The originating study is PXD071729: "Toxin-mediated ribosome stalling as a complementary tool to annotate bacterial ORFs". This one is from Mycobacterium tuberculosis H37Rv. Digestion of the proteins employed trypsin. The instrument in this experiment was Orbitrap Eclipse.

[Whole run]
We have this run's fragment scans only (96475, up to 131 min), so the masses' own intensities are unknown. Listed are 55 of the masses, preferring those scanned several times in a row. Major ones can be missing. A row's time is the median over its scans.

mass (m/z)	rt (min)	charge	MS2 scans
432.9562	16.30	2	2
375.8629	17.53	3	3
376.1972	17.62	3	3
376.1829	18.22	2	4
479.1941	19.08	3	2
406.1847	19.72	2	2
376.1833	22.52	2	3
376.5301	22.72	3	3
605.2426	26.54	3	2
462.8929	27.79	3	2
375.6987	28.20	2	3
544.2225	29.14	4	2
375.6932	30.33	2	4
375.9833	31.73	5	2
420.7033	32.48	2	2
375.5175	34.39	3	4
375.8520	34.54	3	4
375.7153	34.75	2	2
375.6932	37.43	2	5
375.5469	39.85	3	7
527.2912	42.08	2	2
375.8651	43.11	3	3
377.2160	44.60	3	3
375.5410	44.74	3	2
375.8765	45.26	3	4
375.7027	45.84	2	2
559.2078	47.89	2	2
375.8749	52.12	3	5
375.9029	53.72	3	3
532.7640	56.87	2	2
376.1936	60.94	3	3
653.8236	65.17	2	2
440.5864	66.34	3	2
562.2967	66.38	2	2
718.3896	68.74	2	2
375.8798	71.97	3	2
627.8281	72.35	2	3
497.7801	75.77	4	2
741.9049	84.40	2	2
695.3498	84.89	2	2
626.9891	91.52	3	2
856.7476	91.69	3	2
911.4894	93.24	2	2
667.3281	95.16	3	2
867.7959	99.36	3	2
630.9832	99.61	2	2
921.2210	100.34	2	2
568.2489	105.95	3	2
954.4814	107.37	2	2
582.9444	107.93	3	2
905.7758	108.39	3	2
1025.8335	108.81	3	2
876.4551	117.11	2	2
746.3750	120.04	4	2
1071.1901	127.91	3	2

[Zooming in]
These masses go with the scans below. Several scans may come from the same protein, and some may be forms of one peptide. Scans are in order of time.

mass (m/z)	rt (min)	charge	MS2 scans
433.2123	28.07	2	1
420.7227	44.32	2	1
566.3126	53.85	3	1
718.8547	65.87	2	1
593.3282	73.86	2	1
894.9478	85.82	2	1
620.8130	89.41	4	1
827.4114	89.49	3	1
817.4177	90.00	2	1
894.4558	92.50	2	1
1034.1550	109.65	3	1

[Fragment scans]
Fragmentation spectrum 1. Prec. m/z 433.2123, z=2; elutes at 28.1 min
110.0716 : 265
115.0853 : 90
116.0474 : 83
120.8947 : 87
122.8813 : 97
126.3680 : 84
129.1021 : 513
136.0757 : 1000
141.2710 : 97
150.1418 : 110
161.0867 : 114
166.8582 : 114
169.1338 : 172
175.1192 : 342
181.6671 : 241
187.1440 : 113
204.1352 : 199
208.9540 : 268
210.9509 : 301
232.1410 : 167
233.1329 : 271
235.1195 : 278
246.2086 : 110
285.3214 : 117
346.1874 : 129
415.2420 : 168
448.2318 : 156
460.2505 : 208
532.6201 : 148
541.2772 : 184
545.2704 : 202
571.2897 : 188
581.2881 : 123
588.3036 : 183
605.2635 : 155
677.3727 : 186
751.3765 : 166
Matched peaks: 136.0757 Imm-Y, 175.1192 y1, 232.1410 y2, 460.2505 y4, 571.2897 y5-NH3, 588.3036 y5, 751.3765 y6
ID: GGYQVEGR
Reliability: 99%
Could also be: none close

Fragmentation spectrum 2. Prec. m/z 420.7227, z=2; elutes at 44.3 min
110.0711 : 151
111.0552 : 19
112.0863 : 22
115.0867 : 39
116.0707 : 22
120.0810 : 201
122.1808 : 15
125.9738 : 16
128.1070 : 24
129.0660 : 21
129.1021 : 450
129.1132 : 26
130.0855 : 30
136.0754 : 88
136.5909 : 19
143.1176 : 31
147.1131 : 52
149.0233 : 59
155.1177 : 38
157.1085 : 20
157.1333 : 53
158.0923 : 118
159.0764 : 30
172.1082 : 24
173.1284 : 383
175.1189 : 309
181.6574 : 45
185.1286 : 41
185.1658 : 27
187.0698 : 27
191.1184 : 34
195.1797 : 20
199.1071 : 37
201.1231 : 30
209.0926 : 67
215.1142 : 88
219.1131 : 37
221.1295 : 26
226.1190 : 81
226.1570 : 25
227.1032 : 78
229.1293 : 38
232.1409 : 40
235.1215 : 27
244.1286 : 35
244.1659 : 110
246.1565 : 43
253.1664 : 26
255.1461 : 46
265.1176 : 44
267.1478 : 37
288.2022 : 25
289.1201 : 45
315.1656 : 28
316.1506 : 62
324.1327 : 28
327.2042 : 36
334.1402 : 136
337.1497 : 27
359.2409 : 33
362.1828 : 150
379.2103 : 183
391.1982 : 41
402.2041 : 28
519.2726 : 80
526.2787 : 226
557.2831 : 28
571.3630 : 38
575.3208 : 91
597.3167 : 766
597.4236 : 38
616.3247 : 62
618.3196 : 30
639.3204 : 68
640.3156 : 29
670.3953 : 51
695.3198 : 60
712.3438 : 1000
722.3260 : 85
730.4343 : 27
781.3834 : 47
Matched peaks: 112.0863 Imm-R-NH3, 120.0810 Imm-F, 129.1132 Imm-R, 157.1085 y1-H2O, 158.0923 y1-NH3, 159.0764 internal DA-CO, 175.1189 y1, 187.0698 internal DA, 191.1184 internal AF-CO, 215.1142 y2-NH3, 219.1131 internal AF, 226.1190 b2-H2O, 227.1032 b2-NH3, 232.1409 y2, 244.1286 b2, 315.1656 b3, 334.1402 internal DAF, 362.1828 y3-NH3, 379.2103 y3, 526.2787 y4, 597.3167 y5, 695.3198 y6-NH3, 712.3438 y6
ID: KDAFFGR
Reliability: 99%
Could also be: none close

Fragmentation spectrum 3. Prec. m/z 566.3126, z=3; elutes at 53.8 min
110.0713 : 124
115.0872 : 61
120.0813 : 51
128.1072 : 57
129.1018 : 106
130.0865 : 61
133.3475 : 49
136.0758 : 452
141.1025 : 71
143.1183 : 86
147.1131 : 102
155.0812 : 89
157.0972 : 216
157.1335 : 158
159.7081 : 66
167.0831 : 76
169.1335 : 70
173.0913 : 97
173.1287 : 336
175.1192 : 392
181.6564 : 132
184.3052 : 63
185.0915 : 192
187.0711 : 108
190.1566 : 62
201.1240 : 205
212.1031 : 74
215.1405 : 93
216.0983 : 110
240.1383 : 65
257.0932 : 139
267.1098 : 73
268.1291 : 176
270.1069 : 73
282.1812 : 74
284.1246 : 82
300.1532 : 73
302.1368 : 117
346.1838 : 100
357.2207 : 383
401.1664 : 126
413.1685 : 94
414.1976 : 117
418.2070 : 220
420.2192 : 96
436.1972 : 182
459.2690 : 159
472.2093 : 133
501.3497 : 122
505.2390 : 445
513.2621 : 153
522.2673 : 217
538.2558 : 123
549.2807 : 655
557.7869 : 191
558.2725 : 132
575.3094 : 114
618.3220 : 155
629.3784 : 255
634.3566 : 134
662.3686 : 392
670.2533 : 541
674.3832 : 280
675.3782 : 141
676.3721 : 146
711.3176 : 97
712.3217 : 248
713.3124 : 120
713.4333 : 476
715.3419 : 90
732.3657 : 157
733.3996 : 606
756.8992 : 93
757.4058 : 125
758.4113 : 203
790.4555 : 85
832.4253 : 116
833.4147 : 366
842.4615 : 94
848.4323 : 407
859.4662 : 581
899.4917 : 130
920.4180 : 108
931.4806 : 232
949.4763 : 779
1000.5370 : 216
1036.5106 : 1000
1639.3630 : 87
Matched peaks: 129.1018 y1-H2O, 130.0865 y1-NH3, 147.1131 y1, 157.1335 a2, 282.1812 b3, 357.2207 y6^2, 501.3497 y4, 713.4333 y6, 756.8992 y15^2, 757.4058 y15^2+i, 842.4615 y7, 899.4917 y8, 1000.5370 y9
ID: LAPSTGAVTGEPDVVRK
Reliability: 90%
Could also be: none close

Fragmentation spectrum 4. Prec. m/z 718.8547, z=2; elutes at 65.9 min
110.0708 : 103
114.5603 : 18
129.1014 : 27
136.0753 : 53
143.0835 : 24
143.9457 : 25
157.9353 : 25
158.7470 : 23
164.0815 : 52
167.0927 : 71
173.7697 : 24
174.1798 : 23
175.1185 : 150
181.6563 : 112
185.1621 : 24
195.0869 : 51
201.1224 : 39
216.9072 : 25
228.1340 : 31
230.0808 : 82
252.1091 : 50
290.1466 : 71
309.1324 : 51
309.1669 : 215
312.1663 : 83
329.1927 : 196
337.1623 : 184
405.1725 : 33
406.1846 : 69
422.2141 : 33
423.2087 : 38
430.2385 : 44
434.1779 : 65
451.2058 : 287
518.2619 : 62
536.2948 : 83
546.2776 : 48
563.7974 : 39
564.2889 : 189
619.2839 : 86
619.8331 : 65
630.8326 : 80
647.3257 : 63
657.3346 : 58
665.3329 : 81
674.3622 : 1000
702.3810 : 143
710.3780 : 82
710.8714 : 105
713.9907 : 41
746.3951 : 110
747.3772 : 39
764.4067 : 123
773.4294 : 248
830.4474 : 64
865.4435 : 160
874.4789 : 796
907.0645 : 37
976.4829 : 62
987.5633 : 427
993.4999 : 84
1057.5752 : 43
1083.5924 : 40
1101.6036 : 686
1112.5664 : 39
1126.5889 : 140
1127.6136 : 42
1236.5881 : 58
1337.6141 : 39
Matched peaks: 136.0753 Imm-Y, 175.1185 y1, 201.1224 b2, 290.1466 y2, 405.1725 y3, 518.2619 y4, 702.3810 y6, 865.4435 y7, 976.4829 y8-NH3, 993.4999 y8, 1236.5881 y10, 1337.6141 y11
ID: VTDQQYAILDDR
Reliability: 90%
Could also be: none close
Probable second peptide in the scan: AAGHNITVPFTPGR (2+, m/z 719.39): 143.0835 b2, 329.1927 y3, 337.1623 b4, 430.2385 y4, 451.2058 b5, 564.2889 b6, 665.3329 b7, 674.3622 y6, 764.4067 b8, 773.4294 y7, 874.4789 y8, 987.5633 y9, 1101.6036 y10

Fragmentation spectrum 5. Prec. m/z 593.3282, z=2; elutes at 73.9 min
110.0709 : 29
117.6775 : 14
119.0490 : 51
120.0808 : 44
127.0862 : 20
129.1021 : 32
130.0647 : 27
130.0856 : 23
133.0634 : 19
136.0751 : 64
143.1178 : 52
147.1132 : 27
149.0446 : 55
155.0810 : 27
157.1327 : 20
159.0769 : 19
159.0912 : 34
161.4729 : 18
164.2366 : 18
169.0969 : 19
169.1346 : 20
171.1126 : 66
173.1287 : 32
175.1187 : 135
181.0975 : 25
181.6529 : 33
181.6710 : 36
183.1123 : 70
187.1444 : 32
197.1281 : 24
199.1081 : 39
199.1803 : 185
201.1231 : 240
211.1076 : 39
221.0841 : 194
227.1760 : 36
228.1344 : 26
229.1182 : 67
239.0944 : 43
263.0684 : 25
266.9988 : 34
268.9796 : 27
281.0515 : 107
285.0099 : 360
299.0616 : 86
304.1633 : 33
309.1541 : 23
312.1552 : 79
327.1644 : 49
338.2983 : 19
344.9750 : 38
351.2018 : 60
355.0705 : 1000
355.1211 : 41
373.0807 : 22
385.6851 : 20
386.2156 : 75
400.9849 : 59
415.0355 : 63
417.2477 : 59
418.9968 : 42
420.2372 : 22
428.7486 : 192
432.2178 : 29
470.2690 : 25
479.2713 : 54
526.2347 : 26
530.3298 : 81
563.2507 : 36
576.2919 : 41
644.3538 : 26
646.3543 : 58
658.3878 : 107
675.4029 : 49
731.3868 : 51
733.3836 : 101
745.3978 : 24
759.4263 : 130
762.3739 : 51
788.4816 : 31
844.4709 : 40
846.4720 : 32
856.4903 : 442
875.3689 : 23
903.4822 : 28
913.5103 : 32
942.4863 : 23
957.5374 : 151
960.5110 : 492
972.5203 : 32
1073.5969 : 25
Matched peaks: 175.1187 y1, 201.1231 a2, 211.1076 b2-H2O, 229.1182 b2, 304.1633 y2, 309.1541 internal PTQ-H2O, 312.1552 b3-H2O, 327.1644 internal PTQ, 417.2477 y3, 420.2372 y7-NH3^2, 428.7486 y7^2, 470.2690 y8-H2O^2, 479.2713 y8^2, 530.3298 y4, 658.3878 y5, 856.4903 y7, 957.5374 y8
ID: EVTPTQLLER
Reliability: 99%
Could also be: none close
Probable second peptide in the scan: LIGGLSTIGAER (2+, m/z 593.84): 227.1760 b2, 432.2178 y4, 646.3543 y6, 733.3836 y7, 846.4720 y8, 960.5110 y10, 1073.5969 y11

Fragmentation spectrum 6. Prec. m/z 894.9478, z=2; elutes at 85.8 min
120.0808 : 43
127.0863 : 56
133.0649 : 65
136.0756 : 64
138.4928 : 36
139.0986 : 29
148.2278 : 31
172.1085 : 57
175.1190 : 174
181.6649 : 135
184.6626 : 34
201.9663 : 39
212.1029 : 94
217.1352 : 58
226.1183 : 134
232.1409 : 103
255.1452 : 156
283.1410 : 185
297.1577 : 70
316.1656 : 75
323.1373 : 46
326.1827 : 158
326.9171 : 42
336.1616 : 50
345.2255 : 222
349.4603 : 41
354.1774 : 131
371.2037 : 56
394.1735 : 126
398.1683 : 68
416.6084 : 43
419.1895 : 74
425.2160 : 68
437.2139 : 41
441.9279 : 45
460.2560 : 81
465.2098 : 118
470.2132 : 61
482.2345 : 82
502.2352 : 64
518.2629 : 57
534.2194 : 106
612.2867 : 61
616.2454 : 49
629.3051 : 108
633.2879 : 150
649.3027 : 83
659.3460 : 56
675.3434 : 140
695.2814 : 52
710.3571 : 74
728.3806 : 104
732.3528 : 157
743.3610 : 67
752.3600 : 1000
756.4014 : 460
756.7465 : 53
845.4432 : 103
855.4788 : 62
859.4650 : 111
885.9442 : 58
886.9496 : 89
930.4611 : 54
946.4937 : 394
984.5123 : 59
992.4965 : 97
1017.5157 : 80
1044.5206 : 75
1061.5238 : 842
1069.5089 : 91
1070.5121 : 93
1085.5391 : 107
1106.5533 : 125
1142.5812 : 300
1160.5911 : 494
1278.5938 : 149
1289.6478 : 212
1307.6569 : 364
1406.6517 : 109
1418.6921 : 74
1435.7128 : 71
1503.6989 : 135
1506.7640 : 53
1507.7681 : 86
Matched peaks: 120.0808 Imm-F, 127.0863 a2, 175.1190 y1, 212.1029 b3, 226.1183 internal PGA, 232.1409 y2, 255.1452 a4, 283.1410 b4, 297.1577 internal PGAA, 326.1827 a5, 345.2255 y3, 354.1774 b5, 425.2160 internal PGAAQ, 460.2560 y4, 465.2098 b6-NH3, 482.2345 b6, 629.3051 b7, 675.3434 y6, 710.3571 b8-H2O, 728.3806 b8, 859.4650 y8, 885.9442 parent-H2O^2, 946.4937 y9, 1061.5238 y10, 1142.5812 y11-H2O, 1160.5911 y11, 1289.6478 y12-H2O, 1307.6569 y12, 1418.6921 y13-NH3, 1435.7128 y13, 1506.7640 y14, 1507.7681 y14+i
ID: GPGAAQFVN[Deamidated]SALTNDLGR
Reliability: 99%
Could also be: none close

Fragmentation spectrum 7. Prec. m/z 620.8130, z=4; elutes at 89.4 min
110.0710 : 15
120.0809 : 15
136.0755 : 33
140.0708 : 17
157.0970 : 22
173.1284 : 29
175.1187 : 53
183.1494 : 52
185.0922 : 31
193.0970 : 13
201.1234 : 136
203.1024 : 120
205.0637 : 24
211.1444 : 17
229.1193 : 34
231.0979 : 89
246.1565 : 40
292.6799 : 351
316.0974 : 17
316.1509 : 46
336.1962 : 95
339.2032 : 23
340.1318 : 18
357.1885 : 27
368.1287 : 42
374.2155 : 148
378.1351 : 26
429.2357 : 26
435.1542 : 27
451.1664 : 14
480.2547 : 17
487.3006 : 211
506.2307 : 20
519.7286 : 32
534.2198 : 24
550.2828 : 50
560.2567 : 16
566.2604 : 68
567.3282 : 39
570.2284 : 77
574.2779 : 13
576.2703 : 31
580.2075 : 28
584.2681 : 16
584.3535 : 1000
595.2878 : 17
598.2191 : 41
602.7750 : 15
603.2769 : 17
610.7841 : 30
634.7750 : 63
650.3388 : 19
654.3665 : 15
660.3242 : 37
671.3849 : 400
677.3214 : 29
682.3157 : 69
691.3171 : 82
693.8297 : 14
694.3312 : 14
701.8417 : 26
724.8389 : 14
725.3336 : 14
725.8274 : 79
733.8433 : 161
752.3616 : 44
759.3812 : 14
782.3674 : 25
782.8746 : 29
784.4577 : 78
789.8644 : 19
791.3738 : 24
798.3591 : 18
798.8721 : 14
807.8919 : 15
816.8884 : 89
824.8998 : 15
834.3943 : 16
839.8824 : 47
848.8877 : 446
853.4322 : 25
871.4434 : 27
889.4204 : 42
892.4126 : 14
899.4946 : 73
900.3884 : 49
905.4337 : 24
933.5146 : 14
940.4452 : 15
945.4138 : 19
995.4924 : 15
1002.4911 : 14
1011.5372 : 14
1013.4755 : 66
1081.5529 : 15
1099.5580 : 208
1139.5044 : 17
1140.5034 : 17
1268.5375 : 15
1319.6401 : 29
Matched peaks: 110.0710 Imm-H, 136.0755 Imm-Y, 157.0970 internal SP-CO, 173.1284 internal LS-CO, 175.1187 y1, 183.1494 internal PL-CO, 185.0922 internal SP, 201.1234 internal LS, 203.1024 a2, 205.0637 internal M[Oxidation]G, 211.1444 internal PL, 229.1193 internal LD, 231.0979 b2, 246.1565 y2, 292.6799 y5^2, 316.1509 internal SLD, 336.1962 y6^2, 339.2032 internal PLQ, 357.1885 y3-NH3, 368.1287 internal M[Oxidation]GY, 374.2155 y3, 378.1351 b3, 429.2357 internal LSLD, 435.1542 b4, 487.3006 y4, 534.2198 b5-CH4SO, 566.2604 b15^3, 567.3282 y5-NH3, 570.2284 a5, 580.2075 b5-H2O, 584.3535 y5, 598.2191 b5, 634.7750 b11^2, 671.3849 y6, 682.3157 b12-H2O^2, 691.3171 b12^2, 725.8274 b13-H2O^2, 782.3674 b14-H2O^2, 782.8746 b14-H2O^2+i, 791.3738 b14^2, 839.8824 b15-H2O^2, 848.8877 b15^2, 899.4946 y8, 905.4337 b16^2, 945.4138 b8, 1139.5044 b10, 1140.5034 b10+i, 1268.5375 b11
ID: TEM[Oxidation]GYPLHGHELSLDISPLQAR
Reliability: 99%
Could also be: none close

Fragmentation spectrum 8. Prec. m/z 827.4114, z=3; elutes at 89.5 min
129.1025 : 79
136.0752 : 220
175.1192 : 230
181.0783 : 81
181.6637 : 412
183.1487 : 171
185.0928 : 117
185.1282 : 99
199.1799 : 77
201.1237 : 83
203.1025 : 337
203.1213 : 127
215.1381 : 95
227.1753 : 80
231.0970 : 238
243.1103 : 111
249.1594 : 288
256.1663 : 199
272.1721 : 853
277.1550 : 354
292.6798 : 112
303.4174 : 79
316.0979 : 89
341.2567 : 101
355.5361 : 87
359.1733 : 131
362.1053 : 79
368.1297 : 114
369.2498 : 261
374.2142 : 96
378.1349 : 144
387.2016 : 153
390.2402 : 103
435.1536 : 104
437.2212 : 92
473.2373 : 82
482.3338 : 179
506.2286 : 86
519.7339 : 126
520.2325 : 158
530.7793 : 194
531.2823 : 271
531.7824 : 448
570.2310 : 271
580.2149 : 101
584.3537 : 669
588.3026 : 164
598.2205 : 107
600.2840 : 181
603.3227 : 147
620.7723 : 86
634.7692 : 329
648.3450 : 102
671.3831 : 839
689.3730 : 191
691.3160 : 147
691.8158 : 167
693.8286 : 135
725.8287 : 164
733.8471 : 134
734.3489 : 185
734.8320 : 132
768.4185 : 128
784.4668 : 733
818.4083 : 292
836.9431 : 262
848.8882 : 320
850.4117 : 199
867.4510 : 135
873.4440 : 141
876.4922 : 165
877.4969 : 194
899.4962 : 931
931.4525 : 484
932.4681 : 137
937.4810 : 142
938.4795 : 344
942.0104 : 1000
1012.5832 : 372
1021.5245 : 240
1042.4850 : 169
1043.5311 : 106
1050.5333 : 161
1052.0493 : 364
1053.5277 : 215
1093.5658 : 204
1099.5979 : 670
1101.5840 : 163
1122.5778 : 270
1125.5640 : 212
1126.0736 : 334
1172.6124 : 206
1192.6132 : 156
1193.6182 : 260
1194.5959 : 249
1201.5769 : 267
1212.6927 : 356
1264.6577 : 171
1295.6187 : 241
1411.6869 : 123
Same neutral mass as scan 7, at another charge and at about the same time. Recurring here: that scan's b12^2, b15^2, y1, y3, y5, y5^2, y6 and y8.
Matched peaks: 136.0752 Imm-Y, 175.1192 y1, 185.0928 internal SP, 201.1237 internal LS, 203.1025 a2, 231.0970 b2, 292.6798 y5^2, 368.1297 internal M[Oxidation]GY, 374.2142 y3, 378.1349 b3, 435.1536 b4, 580.2149 b5-H2O, 584.3537 y5, 598.2205 b5, 634.7692 b11^2, 671.3831 y6, 691.3160 b12^2, 691.8158 b12^2+i, 725.8287 b13-H2O^2, 734.8320 b13^2, 768.4185 y14^2, 784.4668 y7, 836.9431 y15^2, 848.8882 b15^2, 899.4962 y8, 942.0104 y17^2, 1012.5832 y9, 1043.5311 y19-NH3^2, 1052.0493 y19^2, 1093.5658 y20-CH4SO^2, 1099.5979 y10, 1125.5640 y20^2, 1126.0736 y20^2+i, 1212.6927 y11
ID: TEM[Oxidation]GYPLHGHELSLDISPLQAR
Reliability: 99%
Could also be: none close

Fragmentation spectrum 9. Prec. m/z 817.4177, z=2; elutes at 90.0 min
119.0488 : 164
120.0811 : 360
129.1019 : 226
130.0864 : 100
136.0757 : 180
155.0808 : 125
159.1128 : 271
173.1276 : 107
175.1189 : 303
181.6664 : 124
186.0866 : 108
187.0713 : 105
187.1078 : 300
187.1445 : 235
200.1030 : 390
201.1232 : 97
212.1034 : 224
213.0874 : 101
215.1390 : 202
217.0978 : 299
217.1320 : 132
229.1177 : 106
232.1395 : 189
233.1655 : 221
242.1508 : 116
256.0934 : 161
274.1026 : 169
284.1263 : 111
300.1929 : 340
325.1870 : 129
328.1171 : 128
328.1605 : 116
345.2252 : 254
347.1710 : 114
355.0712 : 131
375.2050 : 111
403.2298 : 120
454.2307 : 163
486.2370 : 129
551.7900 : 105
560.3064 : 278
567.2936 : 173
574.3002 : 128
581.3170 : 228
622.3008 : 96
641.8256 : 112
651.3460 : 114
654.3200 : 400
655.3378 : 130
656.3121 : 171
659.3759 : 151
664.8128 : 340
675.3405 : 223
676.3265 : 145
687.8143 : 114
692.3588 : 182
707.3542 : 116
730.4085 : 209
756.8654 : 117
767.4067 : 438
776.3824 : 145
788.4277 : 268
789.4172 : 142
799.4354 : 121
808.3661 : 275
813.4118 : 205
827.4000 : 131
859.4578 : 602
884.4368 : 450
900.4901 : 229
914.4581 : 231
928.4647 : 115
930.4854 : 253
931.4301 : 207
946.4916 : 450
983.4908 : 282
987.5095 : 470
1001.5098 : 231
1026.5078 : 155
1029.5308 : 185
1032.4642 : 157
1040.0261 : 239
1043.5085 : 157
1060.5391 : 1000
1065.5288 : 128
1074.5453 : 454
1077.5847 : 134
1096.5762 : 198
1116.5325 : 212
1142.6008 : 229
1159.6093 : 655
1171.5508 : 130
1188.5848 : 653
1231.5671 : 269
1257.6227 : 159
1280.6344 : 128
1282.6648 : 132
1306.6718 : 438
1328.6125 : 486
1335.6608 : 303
Compared with scan 6, this peptide measures about 155.06 Da lighter. Recurring here: that scan's y1, y2, y3, y6, y8 and y9.
Matched peaks: 120.0811 Imm-F, 175.1189 y1, 200.1030 b3, 232.1395 y2, 328.1605 b4, 345.2252 y3, 347.1710 internal AQF, 375.2050 internal QFV, 574.3002 b6, 675.3405 y6, 788.4277 y7, 859.4578 y8, 946.4916 y9, 1043.5085 b11-NH3, 1060.5391 b11, 1159.6093 y11, 1306.6718 y12
ID: GAAQFVNSALTNDLGR
Reliability: 99%
Could also be: none close

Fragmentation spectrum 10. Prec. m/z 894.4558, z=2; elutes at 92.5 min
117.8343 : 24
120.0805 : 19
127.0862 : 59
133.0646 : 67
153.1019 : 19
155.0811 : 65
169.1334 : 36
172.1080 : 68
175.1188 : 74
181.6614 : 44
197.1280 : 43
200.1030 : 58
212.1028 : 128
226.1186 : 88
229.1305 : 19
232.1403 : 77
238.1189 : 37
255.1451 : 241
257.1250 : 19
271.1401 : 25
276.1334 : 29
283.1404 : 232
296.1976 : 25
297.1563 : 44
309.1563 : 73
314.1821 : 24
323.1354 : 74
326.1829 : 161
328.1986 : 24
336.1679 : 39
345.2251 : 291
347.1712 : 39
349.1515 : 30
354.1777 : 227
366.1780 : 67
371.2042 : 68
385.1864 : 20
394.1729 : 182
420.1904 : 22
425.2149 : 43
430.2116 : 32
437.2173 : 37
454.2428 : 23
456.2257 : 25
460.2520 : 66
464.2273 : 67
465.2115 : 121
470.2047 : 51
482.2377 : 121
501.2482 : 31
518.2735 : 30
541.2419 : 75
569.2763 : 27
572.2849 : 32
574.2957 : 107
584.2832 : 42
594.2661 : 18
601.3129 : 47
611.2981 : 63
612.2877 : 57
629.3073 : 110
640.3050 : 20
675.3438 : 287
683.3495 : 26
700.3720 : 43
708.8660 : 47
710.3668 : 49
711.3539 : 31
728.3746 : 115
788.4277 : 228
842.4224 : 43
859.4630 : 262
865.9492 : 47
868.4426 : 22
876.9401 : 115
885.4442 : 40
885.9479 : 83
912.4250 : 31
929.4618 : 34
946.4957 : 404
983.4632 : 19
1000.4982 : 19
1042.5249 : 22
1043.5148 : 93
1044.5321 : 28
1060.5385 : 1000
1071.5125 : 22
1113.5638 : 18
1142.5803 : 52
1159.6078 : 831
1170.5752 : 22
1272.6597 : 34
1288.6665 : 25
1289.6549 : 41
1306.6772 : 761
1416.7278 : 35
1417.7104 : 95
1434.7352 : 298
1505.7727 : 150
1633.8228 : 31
Against scan 6, this peptide measures about 0.98 Da lighter. Recurring here: that scan's b8, y1, y2, y3, y4, y6, y8 and y9. Shifted by that mass: scan 6's y10 to 1060.5385, y11 to 1159.6078, y12 to 1306.6772, y13 to 1434.7352, y14 to 1505.7727.
Matched peaks: 120.0805 Imm-F, 127.0862 a2, 155.0811 b2, 172.1080 internal AQ-CO, 175.1188 y1, 200.1030 internal AQ, 212.1028 b3, 226.1186 internal PGA, 232.1403 y2, 255.1451 a4, 271.1401 internal AAQ, 276.1334 internal QF, 283.1404 b4, 297.1563 internal PGAA, 326.1829 a5, 328.1986 y3-NH3, 336.1679 b5-H2O, 345.2251 y3, 347.1712 internal AQF, 354.1777 b5, 425.2149 internal PGAAQ, 454.2428 a6, 460.2520 y4, 464.2273 b6-H2O, 465.2115 b6-NH3, 482.2377 b6, 572.2849 internal PGAAQF, 574.2957 y5, 601.3129 a7, 611.2981 b7-H2O, 629.3073 b7, 675.3438 y6, 708.8660 y13-H2O^2, 710.3668 b8-H2O, 711.3539 b8-NH3, 728.3746 b8, 788.4277 y7, 842.4224 b9, 859.4630 y8, 865.9492 y17^2, 885.4442 parent-H2O^2, 885.9479 parent-NH3^2, 912.4250 b10-NH3, 946.4957 y9, 983.4632 b11-NH3, 1042.5249 y10-H2O, 1043.5148 y10-NH3, 1060.5385 y10, 1113.5638 b12, 1142.5803 y11-NH3, 1159.6078 y11, 1288.6665 y12-H2O, 1289.6549 y12-NH3, 1306.6772 y12, 1416.7278 y13-H2O, 1417.7104 y13-NH3, 1434.7352 y13, 1505.7727 y14, 1633.8228 y16
ID: GPGAAQFVNSALTNDLGR
Reliability: 99%
Could also be: none close

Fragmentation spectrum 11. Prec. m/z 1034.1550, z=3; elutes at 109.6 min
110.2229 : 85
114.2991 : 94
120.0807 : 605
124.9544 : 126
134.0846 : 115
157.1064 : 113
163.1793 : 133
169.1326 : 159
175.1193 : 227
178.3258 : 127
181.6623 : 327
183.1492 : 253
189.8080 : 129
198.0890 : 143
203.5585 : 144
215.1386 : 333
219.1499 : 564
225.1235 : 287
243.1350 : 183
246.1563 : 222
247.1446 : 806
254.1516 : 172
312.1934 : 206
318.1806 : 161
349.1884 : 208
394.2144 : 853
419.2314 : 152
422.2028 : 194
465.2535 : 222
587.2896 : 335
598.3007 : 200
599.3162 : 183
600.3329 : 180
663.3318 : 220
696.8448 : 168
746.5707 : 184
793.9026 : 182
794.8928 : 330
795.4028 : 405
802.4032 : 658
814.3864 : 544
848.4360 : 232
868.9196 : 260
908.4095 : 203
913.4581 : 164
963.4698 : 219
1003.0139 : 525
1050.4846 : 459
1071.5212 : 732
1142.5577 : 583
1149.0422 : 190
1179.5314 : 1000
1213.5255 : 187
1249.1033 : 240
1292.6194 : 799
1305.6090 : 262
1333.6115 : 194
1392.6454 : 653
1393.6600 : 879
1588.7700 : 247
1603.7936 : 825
Matched peaks: 120.0807 Imm-F, 175.1193 y1, 215.1386 a2, 225.1235 b2-H2O, 243.1350 b2, 587.2896 b6-H2O, 598.3007 y5, 794.8928 y15^2, 814.3864 y7, 913.4581 y8, 1071.5212 y10, 1142.5577 y11, 1305.6090 y12, 1392.6454 y13, 1393.6600 y13+i, 1588.7700 y15
ID: ELGASFAEFGGWLM[Oxidation]PVSYAGTVSEHNATR
Reliability: 90%
Could also be: none close

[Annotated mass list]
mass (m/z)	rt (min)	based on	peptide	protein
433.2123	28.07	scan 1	GGYQVEGR	Probable second part of macrolide-transport ATP-binding protein ABC transporter (O53915)
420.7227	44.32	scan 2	KDAFFGR	gcvT
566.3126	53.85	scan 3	LAPSTGAVTGEPDVVRK	lppZ
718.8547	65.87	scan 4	VTDQQYAILDDR	Probable second part of macrolide-transport ATP-binding protein ABC transporter (O53915)
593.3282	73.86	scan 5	EVTPTQLLER	Probable second part of macrolide-transport ATP-binding protein ABC transporter (O53915)
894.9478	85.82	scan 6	GPGAAQFVN[Deamidated]SALTNDLGR	gcvT
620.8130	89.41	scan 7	TEM[Oxidation]GYPLHGHELSLDISPLQAR	gcvT
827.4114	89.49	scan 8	TEM[Oxidation]GYPLHGHELSLDISPLQAR	gcvT
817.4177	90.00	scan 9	GAAQFVNSALTNDLGR	gcvT
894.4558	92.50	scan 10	GPGAAQFVNSALTNDLGR	gcvT
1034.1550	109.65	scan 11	ELGASFAEFGGWLM[Oxidation]PVSYAGTVSEHNATR	gcvT

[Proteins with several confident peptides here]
- Scans 1, 4 and 5: 3 peptides of Probable second part of macrolide-transport ATP-binding protein ABC transporter (Rv1667c, O53915). These scans cover residues 7-24 and 101-112 of its 217 residues.
- Scans 2, 6, 7, 8, 9, 10 and 11: 5 peptides of Aminomethyltransferase (gcvT, P9WN51). These scans cover residues 18-46, 64-81, 235-256 and 265-271 of its 367 residues.